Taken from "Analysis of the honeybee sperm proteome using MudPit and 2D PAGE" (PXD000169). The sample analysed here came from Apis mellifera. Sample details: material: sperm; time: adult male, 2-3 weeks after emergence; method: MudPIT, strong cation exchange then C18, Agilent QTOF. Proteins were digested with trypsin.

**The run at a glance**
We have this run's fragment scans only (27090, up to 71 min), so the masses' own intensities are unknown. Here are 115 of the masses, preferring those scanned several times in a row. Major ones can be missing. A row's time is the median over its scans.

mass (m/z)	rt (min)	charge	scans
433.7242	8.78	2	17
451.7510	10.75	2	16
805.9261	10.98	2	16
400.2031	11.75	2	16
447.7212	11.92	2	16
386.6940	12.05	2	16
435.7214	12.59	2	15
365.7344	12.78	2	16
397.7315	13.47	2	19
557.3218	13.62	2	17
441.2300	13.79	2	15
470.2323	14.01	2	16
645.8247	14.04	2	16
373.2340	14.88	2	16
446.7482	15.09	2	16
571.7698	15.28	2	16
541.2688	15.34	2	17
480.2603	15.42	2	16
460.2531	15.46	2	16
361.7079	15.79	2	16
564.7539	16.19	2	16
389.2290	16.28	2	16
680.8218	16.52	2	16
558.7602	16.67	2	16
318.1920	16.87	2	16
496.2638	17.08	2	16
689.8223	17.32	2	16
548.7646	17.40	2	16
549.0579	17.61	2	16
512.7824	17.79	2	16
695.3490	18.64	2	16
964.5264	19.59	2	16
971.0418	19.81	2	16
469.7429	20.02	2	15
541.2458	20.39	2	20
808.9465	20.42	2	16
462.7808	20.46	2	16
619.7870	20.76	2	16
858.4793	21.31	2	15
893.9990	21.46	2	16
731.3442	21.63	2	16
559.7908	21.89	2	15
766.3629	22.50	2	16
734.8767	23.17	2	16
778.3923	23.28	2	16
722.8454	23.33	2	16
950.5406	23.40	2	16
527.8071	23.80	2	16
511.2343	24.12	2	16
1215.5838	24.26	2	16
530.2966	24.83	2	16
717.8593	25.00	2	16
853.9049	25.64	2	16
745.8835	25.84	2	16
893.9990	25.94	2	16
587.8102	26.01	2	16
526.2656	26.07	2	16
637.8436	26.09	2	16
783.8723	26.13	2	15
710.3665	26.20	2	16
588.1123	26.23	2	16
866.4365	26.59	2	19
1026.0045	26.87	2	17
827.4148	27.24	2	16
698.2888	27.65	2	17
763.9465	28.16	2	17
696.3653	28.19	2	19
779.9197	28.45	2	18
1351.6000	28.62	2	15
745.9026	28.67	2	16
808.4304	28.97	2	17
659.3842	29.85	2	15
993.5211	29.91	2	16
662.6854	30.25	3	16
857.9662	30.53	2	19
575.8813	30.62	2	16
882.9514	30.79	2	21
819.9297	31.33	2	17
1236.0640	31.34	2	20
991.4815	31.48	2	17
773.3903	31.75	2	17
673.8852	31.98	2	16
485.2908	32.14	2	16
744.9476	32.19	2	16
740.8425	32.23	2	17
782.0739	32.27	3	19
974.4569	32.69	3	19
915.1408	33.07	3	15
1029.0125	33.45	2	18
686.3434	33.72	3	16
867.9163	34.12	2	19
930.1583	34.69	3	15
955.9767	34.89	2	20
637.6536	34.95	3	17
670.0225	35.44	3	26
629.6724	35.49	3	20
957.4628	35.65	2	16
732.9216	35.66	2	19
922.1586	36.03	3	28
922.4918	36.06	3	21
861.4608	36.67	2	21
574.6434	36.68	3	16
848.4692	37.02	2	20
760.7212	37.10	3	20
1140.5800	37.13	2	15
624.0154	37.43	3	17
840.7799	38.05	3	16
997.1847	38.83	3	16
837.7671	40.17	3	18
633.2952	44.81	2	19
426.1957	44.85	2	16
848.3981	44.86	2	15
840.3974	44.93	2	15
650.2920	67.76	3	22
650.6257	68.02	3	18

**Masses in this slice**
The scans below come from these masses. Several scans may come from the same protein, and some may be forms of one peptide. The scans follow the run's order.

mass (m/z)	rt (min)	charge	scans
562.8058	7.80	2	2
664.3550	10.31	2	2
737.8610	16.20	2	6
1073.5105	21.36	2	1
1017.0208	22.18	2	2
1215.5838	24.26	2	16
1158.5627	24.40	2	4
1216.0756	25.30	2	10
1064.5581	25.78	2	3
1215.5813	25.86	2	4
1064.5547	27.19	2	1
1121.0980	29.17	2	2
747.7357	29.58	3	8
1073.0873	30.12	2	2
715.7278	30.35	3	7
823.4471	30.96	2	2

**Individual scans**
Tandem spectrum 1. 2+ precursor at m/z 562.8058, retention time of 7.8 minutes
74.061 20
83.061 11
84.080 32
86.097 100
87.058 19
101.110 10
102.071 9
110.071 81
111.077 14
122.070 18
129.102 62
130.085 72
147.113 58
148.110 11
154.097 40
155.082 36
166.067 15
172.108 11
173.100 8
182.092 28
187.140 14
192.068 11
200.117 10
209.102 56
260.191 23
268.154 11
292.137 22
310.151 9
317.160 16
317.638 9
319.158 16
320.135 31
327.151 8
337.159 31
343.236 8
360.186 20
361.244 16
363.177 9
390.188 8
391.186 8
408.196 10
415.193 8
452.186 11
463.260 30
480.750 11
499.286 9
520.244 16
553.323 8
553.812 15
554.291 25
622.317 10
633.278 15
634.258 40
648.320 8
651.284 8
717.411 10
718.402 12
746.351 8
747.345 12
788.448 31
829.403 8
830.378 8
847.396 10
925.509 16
Suggested sequence: QAHAENITLK (0.99)
From: fumarate hydratase (LOC724321, A0A7M7MPS0)
Peak identities: 74.061 is T immonium, 84.080 is K-NH3 immonium, 86.097 is L/I immonium, 87.058 is N immonium, 101.110 is K immonium, 110.071 is H immonium, 129.102 is y1-H2O, 130.085 is y1-NH3, 147.113 is y1, 172.108 is a2, 182.092 is b2-H2O, 209.102 is int AH, 320.135 is b3-NH3, 337.159 is b3, 343.236 is y3-H2O, 361.244 is y3, 390.188 is b4-H2O, 408.196 is b4, 452.186 is int HAEN, 463.260 is y8 2+, 480.750 is b9-H2O 2+, 554.291 is prec-NH3 2+, 633.278 is b6-H2O, 634.258 is b6-NH3, 651.284 is b6, 717.411 is y6, 746.351 is b7-H2O, 747.345 is b7-NH3, 788.448 is y7, 847.396 is b8-H2O, 925.509 is y8

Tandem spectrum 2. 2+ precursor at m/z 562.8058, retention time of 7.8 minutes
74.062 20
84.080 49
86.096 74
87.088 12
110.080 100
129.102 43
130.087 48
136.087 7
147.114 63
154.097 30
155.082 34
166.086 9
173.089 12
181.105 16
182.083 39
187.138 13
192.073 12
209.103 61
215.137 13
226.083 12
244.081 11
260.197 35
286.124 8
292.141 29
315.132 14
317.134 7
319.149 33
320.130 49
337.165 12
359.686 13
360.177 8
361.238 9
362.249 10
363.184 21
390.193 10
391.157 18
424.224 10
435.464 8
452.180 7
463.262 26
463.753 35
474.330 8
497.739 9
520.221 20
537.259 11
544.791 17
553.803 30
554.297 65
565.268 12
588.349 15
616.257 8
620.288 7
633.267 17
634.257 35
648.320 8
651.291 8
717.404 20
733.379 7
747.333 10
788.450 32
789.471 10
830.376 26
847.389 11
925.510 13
Same precursor as scan 1 and at about the same time. The peaks in common include scan 1's b3, b6, y1, y3, y6, y7, y8 and y8 2+.
Suggested sequence: QAHAENITLK (0.99)
From: fumarate hydratase (LOC724321, A0A7M7MPS0)
Peak identities: 74.062 is T immonium, 84.080 is K-NH3 immonium, 86.096 is L/I immonium, 129.102 is y1-H2O, 130.087 is y1-NH3, 147.114 is y1, 181.105 is int AH-CO, 209.103 is int AH, 215.137 is int IT, 260.197 is y2, 315.132 is int AEN, 317.134 is b6-H2O 2+, 319.149 is b3-H2O, 320.130 is b3-NH3, 337.165 is b3, 361.238 is y3, 390.193 is b4-H2O, 463.262 is y8 2+, 474.330 is y4, 520.221 is b5-NH3, 537.259 is b5, 553.803 is prec-H2O 2+, 554.297 is prec-NH3 2+, 633.267 is b6-H2O, 634.257 is b6-NH3, 651.291 is b6, 717.404 is y6, 747.333 is b7-NH3, 788.450 is y7, 847.389 is b8-H2O, 925.510 is y8

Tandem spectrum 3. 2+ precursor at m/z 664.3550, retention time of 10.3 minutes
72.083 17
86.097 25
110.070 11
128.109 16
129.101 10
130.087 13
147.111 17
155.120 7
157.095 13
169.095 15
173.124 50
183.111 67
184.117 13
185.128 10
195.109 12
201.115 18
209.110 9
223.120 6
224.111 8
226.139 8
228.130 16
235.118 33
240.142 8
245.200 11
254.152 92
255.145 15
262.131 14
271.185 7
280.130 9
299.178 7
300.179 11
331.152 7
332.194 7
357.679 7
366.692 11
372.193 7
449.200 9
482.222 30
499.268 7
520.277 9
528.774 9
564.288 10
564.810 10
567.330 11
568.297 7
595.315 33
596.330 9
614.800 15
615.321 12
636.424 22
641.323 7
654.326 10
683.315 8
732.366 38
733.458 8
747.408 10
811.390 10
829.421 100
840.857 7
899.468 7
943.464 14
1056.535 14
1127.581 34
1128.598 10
Suggested sequence: VTALNPHIGYDK (0.99)
From: fumarate hydratase (LOC724321, A0A7M7MPS0)
Peak identities: 72.083 is V immonium, 86.097 is L/I immonium, 110.070 is H immonium, 129.101 is y1-H2O, 130.087 is y1-NH3, 147.111 is y1, 173.124 is a2, 183.111 is b2-H2O, 184.117 is b2-H2O M+1, 185.128 is int AL, 201.115 is b2, 228.130 is int LN, 235.118 is int PH, 254.152 is b3-H2O, 262.131 is y2, 357.679 is y6-H2O 2+, 366.692 is y6 2+, 449.200 is int IGYD, 482.222 is y4, 499.268 is b5, 520.277 is y9-NH3 2+, 528.774 is y9 2+, 564.288 is y10 2+, 595.315 is y5, 596.330 is b6, 614.800 is y11 2+, 683.315 is int PHIGYD, 732.366 is y6, 811.390 is y7-H2O, 829.421 is y7, 943.464 is y8, 1056.535 is y9, 1127.581 is y10, 1128.598 is y10 M+1

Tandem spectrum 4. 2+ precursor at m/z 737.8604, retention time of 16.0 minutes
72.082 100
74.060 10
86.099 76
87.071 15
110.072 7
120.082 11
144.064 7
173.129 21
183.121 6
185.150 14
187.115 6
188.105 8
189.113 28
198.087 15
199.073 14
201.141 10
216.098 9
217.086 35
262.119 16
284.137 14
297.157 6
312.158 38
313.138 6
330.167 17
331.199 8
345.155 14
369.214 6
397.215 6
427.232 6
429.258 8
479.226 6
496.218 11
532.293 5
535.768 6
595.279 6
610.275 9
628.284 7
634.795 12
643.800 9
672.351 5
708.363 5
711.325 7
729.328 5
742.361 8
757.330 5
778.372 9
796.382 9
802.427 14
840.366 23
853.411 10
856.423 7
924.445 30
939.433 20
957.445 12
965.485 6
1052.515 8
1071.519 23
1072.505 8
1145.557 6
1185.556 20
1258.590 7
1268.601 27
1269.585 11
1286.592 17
Suggested sequence: DTIVETHGAFNTVA (0.99)
From: fumarate hydratase (LOC724321, A0A7M7MPS0)
Peak identities: 72.082 is V immonium, 74.060 is T immonium, 86.099 is L/I immonium, 110.072 is H immonium, 120.082 is F immonium, 188.105 is int NT-CO, 198.087 is int NT-H2O, 199.073 is b2-H2O, 216.098 is int NT, 217.086 is b2, 262.119 is int FN, 312.158 is b3-H2O, 330.167 is b3, 634.795 is b12-H2O 2+, 643.800 is b12 2+, 778.372 is b7-H2O, 796.382 is b7, 853.411 is b8, 924.445 is b9, 1071.519 is b10, 1072.505 is b10 M+1, 1145.557 is y11, 1185.556 is b11, 1268.601 is b12-H2O, 1269.585 is b12-NH3, 1286.592 is b12

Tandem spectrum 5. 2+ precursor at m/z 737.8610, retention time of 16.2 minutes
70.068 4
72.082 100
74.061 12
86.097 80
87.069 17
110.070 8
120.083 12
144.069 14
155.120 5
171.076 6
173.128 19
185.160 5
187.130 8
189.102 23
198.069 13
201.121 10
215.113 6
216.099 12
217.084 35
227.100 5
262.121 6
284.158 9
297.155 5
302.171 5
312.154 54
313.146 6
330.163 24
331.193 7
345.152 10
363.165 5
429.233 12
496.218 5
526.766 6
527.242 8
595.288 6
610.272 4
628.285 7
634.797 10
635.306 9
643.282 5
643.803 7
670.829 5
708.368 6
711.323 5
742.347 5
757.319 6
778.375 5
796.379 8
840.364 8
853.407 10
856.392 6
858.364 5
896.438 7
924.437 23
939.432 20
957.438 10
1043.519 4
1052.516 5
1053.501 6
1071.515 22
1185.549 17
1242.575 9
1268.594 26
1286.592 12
Same precursor as scan 4 and at about the same time. Shared peaks include scan 4's b3, b7, b8, b9, b10, b11, b12 and b12 2+.
Suggested sequence: DTIVETHGAFNTVA (0.99)
From: fumarate hydratase (LOC724321, A0A7M7MPS0)
Peak identities: 72.082 is V immonium, 74.061 is T immonium, 86.097 is L/I immonium, 110.070 is H immonium, 120.083 is F immonium, 173.128 is int TV-CO, 201.121 is int TV, 216.099 is int NT, 217.084 is b2, 262.121 is int FN, 302.171 is a3, 312.154 is b3-H2O, 330.163 is b3, 345.152 is int FNT-H2O, 363.165 is int FNT, 429.233 is b4, 527.242 is b10-H2O 2+, 634.797 is b12-H2O 2+, 635.306 is b12-H2O 2+ M+1, 643.803 is b12 2+, 778.375 is b7-H2O, 796.379 is b7, 853.407 is b8, 896.438 is a9, 924.437 is b9, 1043.519 is a10, 1053.501 is b10-H2O, 1071.515 is b10, 1185.549 is b11, 1268.594 is b12-H2O, 1286.592 is b12

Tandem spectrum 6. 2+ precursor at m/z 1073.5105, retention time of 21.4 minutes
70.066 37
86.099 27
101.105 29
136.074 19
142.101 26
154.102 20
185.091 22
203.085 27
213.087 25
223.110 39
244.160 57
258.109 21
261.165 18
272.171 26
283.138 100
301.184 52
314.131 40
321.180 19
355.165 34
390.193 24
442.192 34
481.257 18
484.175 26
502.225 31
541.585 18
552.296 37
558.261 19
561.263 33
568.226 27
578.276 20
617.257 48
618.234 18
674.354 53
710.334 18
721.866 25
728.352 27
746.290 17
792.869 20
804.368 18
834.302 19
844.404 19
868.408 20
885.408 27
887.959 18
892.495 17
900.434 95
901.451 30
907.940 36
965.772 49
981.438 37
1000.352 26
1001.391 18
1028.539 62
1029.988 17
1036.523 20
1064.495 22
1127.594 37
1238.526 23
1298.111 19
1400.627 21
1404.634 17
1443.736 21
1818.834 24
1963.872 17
Suggested sequence: SPEQFDEWVKPEEMIGPK (0.99)
From: fumarate hydratase (LOC724321, A0A7M7MPS0)
Peak identities: 70.066 is P immonium, 86.099 is L/I immonium, 101.105 is K immonium, 185.091 is b2, 244.160 is y2, 301.184 is y3, 314.131 is b3, 355.165 is int PEQ, 442.192 is b4, 502.225 is int PEQF, 617.257 is int PEQFD, 674.354 is y6, 721.866 is y12 2+, 746.290 is int PEQFDE, 844.404 is y14-NH3 2+, 900.434 is y8, 901.451 is y8 M+1, 907.940 is y15-H2O 2+, 1001.391 is b8-H2O, 1028.539 is y9, 1029.988 is y17 2+, 1064.495 is prec-H2O 2+, 1127.594 is y10

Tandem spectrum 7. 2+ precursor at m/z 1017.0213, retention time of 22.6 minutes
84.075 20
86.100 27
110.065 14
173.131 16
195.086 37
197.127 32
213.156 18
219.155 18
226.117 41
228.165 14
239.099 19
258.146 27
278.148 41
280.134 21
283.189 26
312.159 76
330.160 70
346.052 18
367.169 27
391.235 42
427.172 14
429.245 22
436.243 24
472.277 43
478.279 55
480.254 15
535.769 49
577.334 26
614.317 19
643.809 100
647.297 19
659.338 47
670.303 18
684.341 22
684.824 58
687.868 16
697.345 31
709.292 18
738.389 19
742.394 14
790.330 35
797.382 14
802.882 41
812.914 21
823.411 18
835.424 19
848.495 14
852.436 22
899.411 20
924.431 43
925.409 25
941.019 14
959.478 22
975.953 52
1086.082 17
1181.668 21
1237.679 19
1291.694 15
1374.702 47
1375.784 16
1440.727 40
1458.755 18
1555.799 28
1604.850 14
Against scan 5, this peptide measures about 558.32 Da heavier. The peaks in common include that scan's b3, b9 and b12 2+.
Suggested sequence: DTIVETHGAFNTVAVSLMK (0.99)
From: fumarate hydratase (LOC724321, A0A7M7MPS0)
Peak identities: 195.086 is int HG, 213.156 is int IV, 258.146 is int AVS, 278.148 is y2, 312.159 is b3-H2O, 330.160 is b3, 367.169 is int THGA, 391.235 is y3, 429.245 is b4, 478.279 is y4, 577.334 is y5, 643.809 is b12 2+, 659.338 is b6, 684.341 is b13-H2O 2+, 684.824 is b13-NH3 2+, 687.868 is y13 2+, 738.389 is y14 2+, 802.882 is y15 2+, 812.914 is b16-H2O 2+, 835.424 is b8-H2O, 848.495 is y8, 852.436 is y16 2+, 924.431 is b9, 959.478 is y18 2+, 1237.679 is y12, 1374.702 is y13, 1458.755 is y14-NH3, 1555.799 is b15, 1604.850 is y15

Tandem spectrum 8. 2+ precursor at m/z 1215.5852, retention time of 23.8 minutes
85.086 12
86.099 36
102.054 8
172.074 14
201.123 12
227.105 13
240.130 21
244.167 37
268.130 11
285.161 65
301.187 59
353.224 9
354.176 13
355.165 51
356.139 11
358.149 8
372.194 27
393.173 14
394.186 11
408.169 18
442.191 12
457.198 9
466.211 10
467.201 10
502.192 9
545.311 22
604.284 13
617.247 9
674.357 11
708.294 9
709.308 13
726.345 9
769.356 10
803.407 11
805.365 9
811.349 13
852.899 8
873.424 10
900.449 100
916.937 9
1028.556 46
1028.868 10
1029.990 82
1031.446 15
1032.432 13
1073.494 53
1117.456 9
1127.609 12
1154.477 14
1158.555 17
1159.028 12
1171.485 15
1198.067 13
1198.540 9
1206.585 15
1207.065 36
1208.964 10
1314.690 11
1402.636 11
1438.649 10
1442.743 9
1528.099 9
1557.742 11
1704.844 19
Compared with scan 6, the neutral mass is about 284.15 Da heavier. Shared peaks include that scan's y2, y3, y6, y8, y9, y10 and y17 2+. Moved by the same mass: scan 6's b4 to 726.345 (b7 here).
Suggested sequence: NGISPEQFDEWVKPEEMIGPK (0.99)
From: fumarate hydratase (LOC724321, A0A7M7MPS0)
Peak identities: 86.099 is L/I immonium, 102.054 is E immonium, 172.074 is b2, 201.123 is int IS, 227.105 is int PE, 244.167 is y2, 268.130 is b3-NH3, 285.161 is b3, 301.187 is y3, 354.176 is b4-H2O, 355.165 is b4-NH3, 372.194 is b4, 442.191 is int SPEQ, 545.311 is y5, 674.357 is y6, 709.308 is b7-NH3, 726.345 is b7, 803.407 is y7, 805.365 is b14-H2O 2+, 852.899 is y14 2+, 873.424 is b8, 900.449 is y8, 916.937 is y15 2+, 1028.556 is y9, 1029.990 is y17 2+, 1073.494 is y18 2+, 1117.456 is b10, 1127.609 is y10, 1158.555 is y20 2+, 1206.585 is prec-H2O 2+, 1207.065 is prec-NH3 2+, 1402.636 is b12, 1442.743 is y12, 1557.742 is y13, 1704.844 is y14

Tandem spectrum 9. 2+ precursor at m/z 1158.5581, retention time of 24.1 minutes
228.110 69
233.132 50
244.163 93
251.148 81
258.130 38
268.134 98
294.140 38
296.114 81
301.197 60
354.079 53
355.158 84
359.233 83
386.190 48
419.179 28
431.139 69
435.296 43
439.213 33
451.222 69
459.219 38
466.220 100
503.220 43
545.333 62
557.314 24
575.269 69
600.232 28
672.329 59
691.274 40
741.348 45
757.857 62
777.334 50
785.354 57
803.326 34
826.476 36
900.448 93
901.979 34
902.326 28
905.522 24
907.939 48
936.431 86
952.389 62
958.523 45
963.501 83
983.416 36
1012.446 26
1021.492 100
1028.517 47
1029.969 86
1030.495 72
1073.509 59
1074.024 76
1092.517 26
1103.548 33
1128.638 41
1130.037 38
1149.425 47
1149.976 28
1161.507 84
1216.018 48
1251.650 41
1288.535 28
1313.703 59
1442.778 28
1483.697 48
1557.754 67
Relative to scan 8, this peptide measures about 114.05 Da lighter. The peaks in common include scan 8's y2, y8, y13, y17 2+ and y18 2+.
Suggested sequence: GISPEQFDEWVKPEEMIGPK (0.99)
From: fumarate hydratase (LOC724321, A0A7M7MPS0)
Peak identities: 244.163 is y2, 301.197 is y3, 355.158 is int PEQ, 466.220 is b5-H2O, 503.220 is int EEMI, 545.333 is y5, 741.348 is b7-H2O, 900.448 is y8, 907.939 is y15-H2O 2+, 1021.492 is y17-NH3 2+, 1028.517 is y9, 1029.969 is y17 2+, 1073.509 is y18 2+, 1074.024 is y18 2+ M+1, 1130.037 is y19 2+, 1288.535 is b11, 1313.703 is y11, 1442.778 is y12, 1557.754 is y13

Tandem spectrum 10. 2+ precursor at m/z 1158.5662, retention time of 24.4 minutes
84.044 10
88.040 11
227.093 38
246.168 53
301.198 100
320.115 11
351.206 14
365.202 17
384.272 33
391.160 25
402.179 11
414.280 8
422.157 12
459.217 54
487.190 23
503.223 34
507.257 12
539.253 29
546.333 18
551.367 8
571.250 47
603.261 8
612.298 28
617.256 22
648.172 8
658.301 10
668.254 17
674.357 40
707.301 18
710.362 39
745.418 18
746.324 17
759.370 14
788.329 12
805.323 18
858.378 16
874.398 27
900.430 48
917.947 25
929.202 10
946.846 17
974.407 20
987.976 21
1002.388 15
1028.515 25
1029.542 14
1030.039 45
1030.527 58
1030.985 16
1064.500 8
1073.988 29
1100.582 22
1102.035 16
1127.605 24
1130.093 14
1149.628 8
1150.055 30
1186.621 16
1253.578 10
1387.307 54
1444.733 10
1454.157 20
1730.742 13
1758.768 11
The same precursor as scan 9 and at about the same time. Recurring here: scan 9's y3, y8 and y9.
Suggested sequence: GISPEQFDEWVKPEEMIGPK (0.99)
From: fumarate hydratase (LOC724321, A0A7M7MPS0)
Peak identities: 84.044 is E-H2O immonium, 88.040 is D immonium, 301.198 is y3, 391.160 is int QFD, 414.280 is y4, 487.190 is int PEEM, 503.223 is int EEMI, 612.298 is b6, 617.256 is int PEQFD, 674.357 is y6, 759.370 is b7, 874.398 is b8, 900.430 is y8, 1028.515 is y9, 1064.500 is y18-H2O 2+, 1127.605 is y10, 1130.093 is y19 2+, 1150.055 is prec-NH3 2+

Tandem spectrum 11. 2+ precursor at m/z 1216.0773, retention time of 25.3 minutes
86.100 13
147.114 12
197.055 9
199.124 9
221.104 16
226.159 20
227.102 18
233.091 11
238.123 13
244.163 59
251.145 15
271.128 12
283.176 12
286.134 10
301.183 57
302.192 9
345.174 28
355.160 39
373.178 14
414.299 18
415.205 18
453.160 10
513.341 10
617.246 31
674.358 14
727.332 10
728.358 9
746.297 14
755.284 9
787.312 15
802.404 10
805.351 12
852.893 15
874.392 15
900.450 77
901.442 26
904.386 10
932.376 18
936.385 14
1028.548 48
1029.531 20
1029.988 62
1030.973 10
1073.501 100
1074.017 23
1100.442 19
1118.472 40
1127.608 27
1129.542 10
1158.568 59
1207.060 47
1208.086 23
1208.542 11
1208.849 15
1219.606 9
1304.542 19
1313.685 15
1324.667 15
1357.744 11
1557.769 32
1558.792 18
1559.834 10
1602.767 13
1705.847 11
Compared with scan 8, this peptide measures about 0.98 Da heavier. Shared peaks include scan 8's y8, y9, y10, y13, y14 2+, y17 2+, y18 2+ and y20 2+. Moved by the same mass: scan 8's b4 to 373.178, b7 to 727.332, b8 to 874.392.
Suggested sequence: N[+0.9840]GISPEQFDEWVKPEEMIGPK (0.99)
From: fumarate hydratase (LOC724321, A0A7M7MPS0)
Peak identities: 147.114 is y1, 226.159 is y2-H2O, 227.102 is int PE, 244.163 is y2, 283.176 is y3-H2O, 286.134 is b3, 301.183 is y3, 302.192 is y3 M+1, 345.174 is a4, 355.160 is b4-H2O, 373.178 is b4, 674.358 is y6, 727.332 is b7, 746.297 is int PEQFDE, 852.893 is y14 2+, 874.392 is b8, 900.450 is y8, 901.442 is y8 M+1, 1028.548 is y9, 1029.988 is y17 2+, 1073.501 is y18 2+, 1074.017 is y18 2+ M+1, 1100.442 is b10-H2O, 1118.472 is b10, 1127.608 is y10, 1158.568 is y20 2+, 1207.060 is prec-H2O 2+, 1304.542 is b11, 1313.685 is y11, 1557.769 is y13, 1558.792 is y13 M+1

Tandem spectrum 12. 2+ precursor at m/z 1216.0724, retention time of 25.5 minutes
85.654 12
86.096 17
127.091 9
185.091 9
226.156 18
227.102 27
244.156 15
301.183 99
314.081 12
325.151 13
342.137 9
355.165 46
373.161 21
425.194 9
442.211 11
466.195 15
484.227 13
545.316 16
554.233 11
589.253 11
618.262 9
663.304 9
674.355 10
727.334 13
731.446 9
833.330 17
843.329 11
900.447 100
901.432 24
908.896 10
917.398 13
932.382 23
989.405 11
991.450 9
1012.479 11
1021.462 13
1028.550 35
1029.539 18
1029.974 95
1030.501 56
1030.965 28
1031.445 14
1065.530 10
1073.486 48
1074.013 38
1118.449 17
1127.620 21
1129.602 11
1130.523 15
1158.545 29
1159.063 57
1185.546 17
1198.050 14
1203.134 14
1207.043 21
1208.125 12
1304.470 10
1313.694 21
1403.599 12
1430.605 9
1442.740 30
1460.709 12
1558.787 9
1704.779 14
The same precursor as scan 11 and at about the same time. Shared peaks include scan 11's y6, y8, y9, y10, y11, y17 2+, y18 2+ and y20 2+.
Suggested sequence: N[+0.9840]GISPEQFDEWVKPEEMIGPK (0.95)
From: fumarate hydratase (LOC724321, A0A7M7MPS0)
Peak identities: 86.096 is L/I immonium, 185.091 is int SP, 226.156 is y2-H2O, 227.102 is int PE, 244.156 is y2, 301.183 is y3, 355.165 is b4-H2O, 373.161 is b4, 484.227 is int KPEE, 545.316 is y5, 674.355 is y6, 727.334 is b7, 900.447 is y8, 989.405 is b9, 1021.462 is y17-NH3 2+, 1028.550 is y9, 1029.539 is y9 M+1, 1029.974 is y17 2+, 1073.486 is y18 2+, 1118.449 is b10, 1127.620 is y10, 1158.545 is y20 2+, 1159.063 is y20 2+ M+1, 1207.043 is prec-H2O 2+, 1313.694 is y11, 1403.599 is b12, 1442.740 is y12, 1704.779 is y14

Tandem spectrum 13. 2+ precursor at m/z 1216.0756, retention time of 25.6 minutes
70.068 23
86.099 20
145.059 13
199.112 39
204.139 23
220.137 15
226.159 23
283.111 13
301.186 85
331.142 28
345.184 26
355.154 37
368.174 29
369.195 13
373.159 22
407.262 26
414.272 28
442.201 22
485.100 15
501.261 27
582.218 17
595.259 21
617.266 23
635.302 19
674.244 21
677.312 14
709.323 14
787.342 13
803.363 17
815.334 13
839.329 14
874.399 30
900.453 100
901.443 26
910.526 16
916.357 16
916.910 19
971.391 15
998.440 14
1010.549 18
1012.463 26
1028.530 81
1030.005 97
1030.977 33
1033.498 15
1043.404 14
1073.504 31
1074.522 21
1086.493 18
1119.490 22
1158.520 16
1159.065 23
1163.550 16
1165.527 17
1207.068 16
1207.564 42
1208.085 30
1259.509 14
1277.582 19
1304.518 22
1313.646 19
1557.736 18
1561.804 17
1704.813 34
Same precursor as scan 11 and at about the same time. Recurring here: that scan's b8, b11, y3, y8, y9, y13, y17 2+ and y18 2+.
Suggested sequence: N[+0.9840]GISPEQFDEWVKPEEMIGPK (0.90)
From: fumarate hydratase (LOC724321, A0A7M7MPS0)
Peak identities: 145.059 is a2, 301.186 is y3, 355.154 is b4-H2O, 373.159 is b4, 414.272 is y4, 582.218 is b6-NH3, 709.323 is b7-H2O, 803.363 is y7, 874.399 is b8, 900.453 is y8, 901.443 is y8 M+1, 916.910 is y15 2+, 971.391 is b9-H2O, 1010.549 is y9-H2O, 1028.530 is y9, 1030.005 is y17 2+, 1073.504 is y18 2+, 1158.520 is y20 2+, 1207.068 is prec-H2O 2+, 1207.564 is prec-NH3 2+, 1208.085 is prec-NH3 2+ M+1, 1304.518 is b11, 1313.646 is y11, 1557.736 is y13, 1704.813 is y14

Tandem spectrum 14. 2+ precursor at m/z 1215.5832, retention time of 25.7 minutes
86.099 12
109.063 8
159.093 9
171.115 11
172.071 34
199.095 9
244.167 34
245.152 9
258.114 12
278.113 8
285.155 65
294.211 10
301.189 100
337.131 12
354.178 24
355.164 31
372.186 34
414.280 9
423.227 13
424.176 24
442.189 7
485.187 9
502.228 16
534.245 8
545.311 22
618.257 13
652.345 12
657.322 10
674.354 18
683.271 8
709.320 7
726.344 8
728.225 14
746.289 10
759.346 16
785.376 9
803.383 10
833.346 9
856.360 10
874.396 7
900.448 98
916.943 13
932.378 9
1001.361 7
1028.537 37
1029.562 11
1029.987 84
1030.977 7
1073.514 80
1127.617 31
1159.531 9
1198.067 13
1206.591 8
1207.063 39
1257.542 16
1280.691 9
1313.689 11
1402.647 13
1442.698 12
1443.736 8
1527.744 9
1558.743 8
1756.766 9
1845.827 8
Same precursor as scan 8, but 2 min later. The peaks in common include scan 8's y5, y6, y8, y9, y10, y15 2+, y17 2+ and y18 2+.
Suggested sequence: NGISPEQFDEWVKPEEMIGPK (0.99)
From: fumarate hydratase (LOC724321, A0A7M7MPS0)
Peak identities: 86.099 is L/I immonium, 159.093 is W immonium, 171.115 is int GI, 172.071 is b2, 244.167 is y2, 285.155 is b3, 301.189 is y3, 354.178 is b4-H2O, 355.164 is b4-NH3, 372.186 is b4, 414.280 is y4, 442.189 is int SPEQ, 502.228 is int PEQF, 545.311 is y5, 657.322 is y6-NH3, 674.354 is y6, 709.320 is b7-NH3, 726.344 is b7, 746.289 is int PEQFDE, 785.376 is y7-H2O, 803.383 is y7, 856.360 is b8-NH3, 900.448 is y8, 916.943 is y15 2+, 1028.537 is y9, 1029.987 is y17 2+, 1073.514 is y18 2+, 1127.617 is y10, 1206.591 is prec-H2O 2+, 1207.063 is prec-NH3 2+, 1313.689 is y11, 1402.647 is b12, 1442.698 is y12, 1756.766 is b15

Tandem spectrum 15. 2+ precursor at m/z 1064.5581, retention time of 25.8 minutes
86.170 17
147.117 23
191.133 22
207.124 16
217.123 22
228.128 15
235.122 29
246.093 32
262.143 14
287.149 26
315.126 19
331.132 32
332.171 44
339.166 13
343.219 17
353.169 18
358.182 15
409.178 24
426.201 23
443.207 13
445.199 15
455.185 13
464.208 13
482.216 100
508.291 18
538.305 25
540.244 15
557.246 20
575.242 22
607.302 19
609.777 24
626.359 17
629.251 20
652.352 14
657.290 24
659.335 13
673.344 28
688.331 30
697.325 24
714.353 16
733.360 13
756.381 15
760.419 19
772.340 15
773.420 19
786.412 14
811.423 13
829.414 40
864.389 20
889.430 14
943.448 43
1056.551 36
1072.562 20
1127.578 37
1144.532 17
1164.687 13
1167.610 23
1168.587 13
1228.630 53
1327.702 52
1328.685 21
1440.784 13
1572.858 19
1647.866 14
Relative to scan 3, the neutral mass is about 800.41 Da heavier. The peaks in common include scan 3's y1, y4, y7, y8, y9 and y10.
Suggested sequence: LNESLMLVTALNPHIGYDK (0.99)
From: fumarate hydratase (LOC724321, A0A7M7MPS0)
Peak identities: 147.117 is y1, 207.124 is int PH-CO, 228.128 is b2, 235.122 is int PH, 262.143 is y2, 339.166 is b3-H2O, 426.201 is b4-H2O, 464.208 is y4-H2O, 482.216 is y4, 688.331 is b6, 714.353 is y6-H2O, 786.412 is y14 2+, 811.423 is y7-H2O, 829.414 is y7, 943.448 is y8, 1056.551 is y9, 1072.562 is b10, 1127.578 is y10, 1167.610 is b11-H2O, 1228.630 is y11, 1327.702 is y12, 1328.685 is y12 M+1, 1440.784 is y13

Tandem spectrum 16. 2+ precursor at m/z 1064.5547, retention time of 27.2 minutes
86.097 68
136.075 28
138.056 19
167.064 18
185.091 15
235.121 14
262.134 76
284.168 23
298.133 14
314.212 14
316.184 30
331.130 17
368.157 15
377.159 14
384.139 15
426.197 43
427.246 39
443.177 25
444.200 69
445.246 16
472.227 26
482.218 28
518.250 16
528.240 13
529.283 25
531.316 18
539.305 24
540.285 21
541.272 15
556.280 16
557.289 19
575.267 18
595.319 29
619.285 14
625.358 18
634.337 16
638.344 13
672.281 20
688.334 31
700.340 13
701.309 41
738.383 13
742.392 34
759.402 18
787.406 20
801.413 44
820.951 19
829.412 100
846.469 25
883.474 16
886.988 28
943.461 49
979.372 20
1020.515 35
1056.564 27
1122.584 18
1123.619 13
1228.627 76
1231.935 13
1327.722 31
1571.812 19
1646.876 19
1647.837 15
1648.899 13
Same precursor as scan 15. The peaks in common include that scan's b6, y4, y7, y8, y9, y11 and y12.
Suggested sequence: LNESLMLVTALNPHIGYDK (0.99)
From: fumarate hydratase (LOC724321, A0A7M7MPS0)
Peak identities: 86.097 is L/I immonium, 136.075 is Y immonium, 235.121 is int PH, 262.134 is y2, 426.197 is b4-H2O, 444.200 is b4, 445.246 is int SLML, 482.218 is y4, 557.289 is b5, 595.319 is y5, 688.334 is b6, 801.413 is b7, 829.412 is y7, 883.474 is b8-NH3, 943.461 is y8, 1056.564 is y9, 1228.627 is y11, 1327.722 is y12, 1571.812 is y14, 1646.876 is b15

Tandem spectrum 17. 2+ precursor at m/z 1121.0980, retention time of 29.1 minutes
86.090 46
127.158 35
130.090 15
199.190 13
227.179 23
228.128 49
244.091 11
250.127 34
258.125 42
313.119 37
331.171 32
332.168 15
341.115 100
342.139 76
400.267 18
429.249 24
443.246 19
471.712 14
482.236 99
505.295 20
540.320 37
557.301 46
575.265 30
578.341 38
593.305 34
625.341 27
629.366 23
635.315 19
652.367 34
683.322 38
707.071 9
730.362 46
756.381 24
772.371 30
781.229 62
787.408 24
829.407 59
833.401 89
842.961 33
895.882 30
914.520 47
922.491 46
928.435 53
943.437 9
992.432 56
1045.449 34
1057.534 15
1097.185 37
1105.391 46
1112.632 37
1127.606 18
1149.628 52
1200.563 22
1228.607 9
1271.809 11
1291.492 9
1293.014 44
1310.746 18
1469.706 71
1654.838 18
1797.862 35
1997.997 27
Relative to scan 15, the neutral mass is about 113.08 Da heavier. The peaks in common include that scan's y7, y8 and y11. Moved by the same mass, divided by the ion's charge: that scan's y14 2+ to 842.961 (y15 2+ here).
Suggested sequence: LLNESLMLVTALNPHIGYDK (0.90)
From: fumarate hydratase (LOC724321, A0A7M7MPS0)
Peak identities: 130.090 is y1-NH3, 199.190 is a2, 227.179 is b2, 332.168 is int SLM, 482.236 is y4, 557.301 is b5, 652.367 is b6-H2O, 683.322 is int PHIGYD, 829.407 is y7, 842.961 is y15 2+, 914.520 is b8, 943.437 is y8, 1112.632 is prec-NH3 2+, 1127.606 is y10, 1228.607 is y11, 1997.997 is y18-NH3

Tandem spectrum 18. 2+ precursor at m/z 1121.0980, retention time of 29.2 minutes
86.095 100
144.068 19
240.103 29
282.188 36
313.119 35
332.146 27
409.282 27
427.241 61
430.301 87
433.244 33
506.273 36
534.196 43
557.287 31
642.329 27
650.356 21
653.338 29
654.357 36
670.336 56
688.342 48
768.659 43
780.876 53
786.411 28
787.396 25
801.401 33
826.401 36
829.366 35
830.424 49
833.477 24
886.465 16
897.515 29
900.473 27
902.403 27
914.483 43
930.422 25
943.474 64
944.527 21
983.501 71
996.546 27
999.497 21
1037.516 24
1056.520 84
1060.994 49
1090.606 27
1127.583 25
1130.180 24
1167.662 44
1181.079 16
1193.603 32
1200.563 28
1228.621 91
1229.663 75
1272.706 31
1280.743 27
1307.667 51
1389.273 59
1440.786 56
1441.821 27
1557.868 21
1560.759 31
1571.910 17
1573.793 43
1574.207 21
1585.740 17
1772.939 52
Same precursor as scan 17 and at about the same time. Shared peaks include that scan's b5, y10 and y11.
Suggested sequence: LLNESLMLVTALNPHIGYDK (0.90)
From: fumarate hydratase (LOC724321, A0A7M7MPS0)
Peak identities: 86.095 is L/I immonium, 557.287 is b5, 653.338 is b6-NH3, 786.411 is y14 2+, 801.401 is b7, 886.465 is y16 2+, 900.473 is b17-NH3 2+, 914.483 is b8, 943.474 is y8, 996.546 is b9-NH3, 999.497 is y18-NH3 2+, 1056.520 is y9, 1127.583 is y10, 1167.662 is b11-H2O, 1228.621 is y11, 1280.743 is b12-H2O, 1440.786 is y13

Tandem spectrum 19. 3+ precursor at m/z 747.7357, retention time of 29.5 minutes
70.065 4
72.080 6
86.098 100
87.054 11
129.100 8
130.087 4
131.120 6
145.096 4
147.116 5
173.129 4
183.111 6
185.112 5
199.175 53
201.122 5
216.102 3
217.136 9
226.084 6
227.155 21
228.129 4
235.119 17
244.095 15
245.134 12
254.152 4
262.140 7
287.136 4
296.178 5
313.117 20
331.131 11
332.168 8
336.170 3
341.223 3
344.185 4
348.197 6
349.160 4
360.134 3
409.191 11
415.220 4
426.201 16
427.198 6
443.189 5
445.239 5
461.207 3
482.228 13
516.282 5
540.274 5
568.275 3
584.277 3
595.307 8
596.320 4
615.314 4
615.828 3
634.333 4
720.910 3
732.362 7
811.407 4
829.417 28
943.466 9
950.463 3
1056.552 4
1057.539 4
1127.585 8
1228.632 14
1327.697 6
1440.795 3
The same neutral mass as scan 17, in a different charge state and at about the same time. Recurring here: that scan's y4, y7, y10 and y11.
Suggested sequence: LLNESLMLVTALNPHIGYDK (0.99)
From: fumarate hydratase (LOC724321, A0A7M7MPS0)
Peak identities: 70.065 is P immonium, 72.080 is V immonium, 86.098 is L/I immonium, 87.054 is N immonium, 129.100 is y1-H2O, 130.087 is y1-NH3, 147.116 is y1, 173.129 is int SL-CO, 183.111 is int SL-H2O, 199.175 is a2, 201.122 is int SL, 216.102 is int NE-CO, 217.136 is int LM-CO, 226.084 is int NE-H2O, 235.119 is int PH, 244.095 is int NE, 245.134 is int LM, 262.140 is y2, 313.117 is int NES-H2O, 331.131 is int NES, 332.168 is int SLM, 341.223 is b3, 349.160 is int NPH, 415.220 is y7 2+, 461.207 is int ESLM, 482.228 is y4, 540.274 is b5-NH3, 595.307 is y5, 596.320 is y5 M+1, 634.333 is y17 3+, 720.910 is y13 2+, 732.362 is y6, 811.407 is y7-H2O, 829.417 is y7, 943.466 is y8, 1056.552 is y9, 1057.539 is y9 M+1, 1127.585 is y10, 1228.632 is y11, 1327.697 is y12, 1440.795 is y13

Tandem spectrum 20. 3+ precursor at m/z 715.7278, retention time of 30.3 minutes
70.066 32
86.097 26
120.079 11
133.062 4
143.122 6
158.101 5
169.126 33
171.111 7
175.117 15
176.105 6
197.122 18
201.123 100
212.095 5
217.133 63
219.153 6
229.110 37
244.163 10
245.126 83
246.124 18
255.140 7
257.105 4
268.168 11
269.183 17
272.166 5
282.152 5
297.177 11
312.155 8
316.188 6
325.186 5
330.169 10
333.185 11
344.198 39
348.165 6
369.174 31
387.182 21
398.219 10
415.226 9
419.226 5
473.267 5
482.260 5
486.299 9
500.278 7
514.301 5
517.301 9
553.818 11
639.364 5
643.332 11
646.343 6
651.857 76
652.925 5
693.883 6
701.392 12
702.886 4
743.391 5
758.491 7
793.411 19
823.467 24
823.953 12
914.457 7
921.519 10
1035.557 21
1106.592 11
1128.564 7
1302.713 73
Suggested sequence: DITGLPFVPVANKFEALASR (0.99)
From: fumarate hydratase (LOC724321, A0A7M7MPS0)
Peak identities: 70.066 is P immonium, 86.097 is L/I immonium, 120.079 is F immonium, 171.111 is int GL, 175.117 is y1, 201.123 is a2, 229.110 is b2, 245.126 is y2-NH3, 268.168 is int GLP, 312.155 is b3-H2O, 330.169 is b3, 333.185 is y3, 344.198 is int PFV, 369.174 is b4-H2O, 387.182 is b4, 415.226 is int GLPF, 482.260 is b5-H2O, 500.278 is b5, 517.301 is y5, 553.818 is y10 2+, 643.332 is y12-NH3 2+, 646.343 is y6, 651.857 is y12 2+, 701.392 is y13 2+, 793.411 is y7, 823.467 is y15 2+, 921.519 is y8, 1035.557 is y9, 1106.592 is y10, 1302.713 is y12

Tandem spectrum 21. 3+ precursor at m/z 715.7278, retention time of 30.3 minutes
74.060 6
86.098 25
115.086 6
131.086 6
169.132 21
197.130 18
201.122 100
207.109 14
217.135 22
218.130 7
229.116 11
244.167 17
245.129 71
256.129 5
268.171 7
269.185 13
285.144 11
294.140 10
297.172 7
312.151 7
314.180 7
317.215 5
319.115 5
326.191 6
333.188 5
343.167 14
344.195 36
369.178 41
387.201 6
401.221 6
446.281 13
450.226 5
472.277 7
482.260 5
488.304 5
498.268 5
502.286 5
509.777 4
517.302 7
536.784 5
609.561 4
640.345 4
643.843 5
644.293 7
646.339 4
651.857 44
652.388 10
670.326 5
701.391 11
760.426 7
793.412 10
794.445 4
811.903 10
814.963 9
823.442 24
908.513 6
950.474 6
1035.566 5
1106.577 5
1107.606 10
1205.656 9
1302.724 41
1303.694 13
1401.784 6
Same precursor as scan 20 and at about the same time. The peaks in common include that scan's y5, y6, y7, y9, y10, y12, y12 2+ and y13 2+.
Suggested sequence: DITGLPFVPVANKFEALASR (0.99)
From: fumarate hydratase (LOC724321, A0A7M7MPS0)
Peak identities: 74.060 is T immonium, 86.098 is L/I immonium, 169.132 is int VP-CO, 197.130 is int VP, 201.122 is a2, 229.116 is b2, 245.129 is y2-NH3, 312.151 is b3-H2O, 314.180 is int ANK, 333.188 is y3, 344.195 is int PFV, 369.178 is b4-H2O, 387.201 is b4, 446.281 is y4, 482.260 is b5-H2O, 509.777 is y9-NH3 2+, 517.302 is y5, 646.339 is y6, 651.857 is y12 2+, 701.391 is y13 2+, 793.412 is y7, 814.963 is b15 2+, 823.442 is y15 2+, 908.513 is y17 2+, 1035.566 is y9, 1106.577 is y10, 1205.656 is y11, 1302.724 is y12, 1401.784 is y13

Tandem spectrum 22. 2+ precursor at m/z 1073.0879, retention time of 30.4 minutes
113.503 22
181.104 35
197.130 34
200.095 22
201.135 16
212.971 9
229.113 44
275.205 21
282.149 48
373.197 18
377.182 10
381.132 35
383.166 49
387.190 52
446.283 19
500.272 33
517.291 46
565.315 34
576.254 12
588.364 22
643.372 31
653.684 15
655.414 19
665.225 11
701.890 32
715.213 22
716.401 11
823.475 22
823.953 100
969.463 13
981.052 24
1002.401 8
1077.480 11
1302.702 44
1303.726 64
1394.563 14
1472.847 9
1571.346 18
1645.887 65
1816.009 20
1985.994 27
The same neutral mass as scan 20, in a different charge state and at about the same time. Shared peaks include scan 20's b2, b4, b5, y5, y12 and y15 2+.
Suggested sequence: DITGLPFVPVANKFEALASR (0.90)
From: fumarate hydratase (LOC724321, A0A7M7MPS0)
Peak identities: 229.113 is b2, 387.190 is b4, 446.283 is y4, 500.272 is b5, 517.291 is y5, 643.372 is y12-NH3 2+, 823.475 is y15 2+, 1302.702 is y12, 1303.726 is y12 M+1, 1645.887 is y15, 1816.009 is y17

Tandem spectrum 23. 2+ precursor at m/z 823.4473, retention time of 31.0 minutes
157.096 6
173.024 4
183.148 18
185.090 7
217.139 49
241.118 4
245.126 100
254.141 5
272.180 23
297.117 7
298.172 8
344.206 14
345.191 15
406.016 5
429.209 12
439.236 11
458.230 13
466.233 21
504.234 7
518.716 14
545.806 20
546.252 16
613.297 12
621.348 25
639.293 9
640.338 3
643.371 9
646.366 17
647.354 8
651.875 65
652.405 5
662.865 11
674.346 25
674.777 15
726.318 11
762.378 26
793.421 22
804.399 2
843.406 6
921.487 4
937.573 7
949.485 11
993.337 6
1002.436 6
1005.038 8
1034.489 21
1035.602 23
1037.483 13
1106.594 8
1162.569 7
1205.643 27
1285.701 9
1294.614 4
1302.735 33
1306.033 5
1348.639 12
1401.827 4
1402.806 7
Compared with scan 20, the neutral mass is about 499.28 Da lighter. The peaks in common include that scan's y7, y10 and y12.
Suggested sequence: PFVPVANKFEALASR (0.90)
From: fumarate hydratase (LOC724321, A0A7M7MPS0)
Peak identities: 217.139 is a2, 245.126 is b2, 344.206 is b3, 643.371 is y12-NH3 2+, 646.366 is y6, 651.875 is y12 2+, 793.421 is y7, 921.487 is y8, 1035.602 is y9, 1106.594 is y10, 1205.643 is y11, 1285.701 is y12-NH3, 1302.735 is y12, 1401.827 is y13

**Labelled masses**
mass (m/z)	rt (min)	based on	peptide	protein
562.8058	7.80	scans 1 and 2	QAHAENITLK	fumarate hydratase (A0A7M7MPS0)
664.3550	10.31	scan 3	VTALNPHIGYDK	fumarate hydratase (A0A7M7MPS0)
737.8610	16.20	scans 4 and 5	DTIVETHGAFNTVA	fumarate hydratase (A0A7M7MPS0)
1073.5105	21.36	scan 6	SPEQFDEWVKPEEMIGPK	fumarate hydratase (A0A7M7MPS0)
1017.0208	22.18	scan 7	DTIVETHGAFNTVAVSLMK	fumarate hydratase (A0A7M7MPS0)
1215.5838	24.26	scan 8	NGISPEQFDEWVKPEEMIGPK	fumarate hydratase (A0A7M7MPS0)
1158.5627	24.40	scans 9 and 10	GISPEQFDEWVKPEEMIGPK	fumarate hydratase (A0A7M7MPS0)
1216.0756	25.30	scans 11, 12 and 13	N[+0.9840]GISPEQFDEWVKPEEMIGPK	fumarate hydratase (A0A7M7MPS0)
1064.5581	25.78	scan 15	LNESLMLVTALNPHIGYDK	fumarate hydratase (A0A7M7MPS0)
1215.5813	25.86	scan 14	NGISPEQFDEWVKPEEMIGPK	fumarate hydratase (A0A7M7MPS0)
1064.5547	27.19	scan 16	LNESLMLVTALNPHIGYDK	fumarate hydratase (A0A7M7MPS0)
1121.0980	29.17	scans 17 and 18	LLNESLMLVTALNPHIGYDK	fumarate hydratase (A0A7M7MPS0)
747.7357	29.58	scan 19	LLNESLMLVTALNPHIGYDK	fumarate hydratase (A0A7M7MPS0)
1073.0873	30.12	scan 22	DITGLPFVPVANKFEALASR	fumarate hydratase (A0A7M7MPS0)
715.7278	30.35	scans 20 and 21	DITGLPFVPVANKFEALASR	fumarate hydratase (A0A7M7MPS0)
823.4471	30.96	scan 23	PFVPVANKFEALASR	fumarate hydratase (A0A7M7MPS0)

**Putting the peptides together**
- Scans 1, 2, 3, 4, 5, 6, 7, 8, 9, 10, 11, 12, 13, 14, 15, 16, 17, 18, 19, 20, 21, 22 and 23: 11 peptides of fumarate hydratase (LOC724321, A0A7M7MPS0). These scans cover residues 299-337, 448-467, 474-483 and 489-509 of its 509 residues.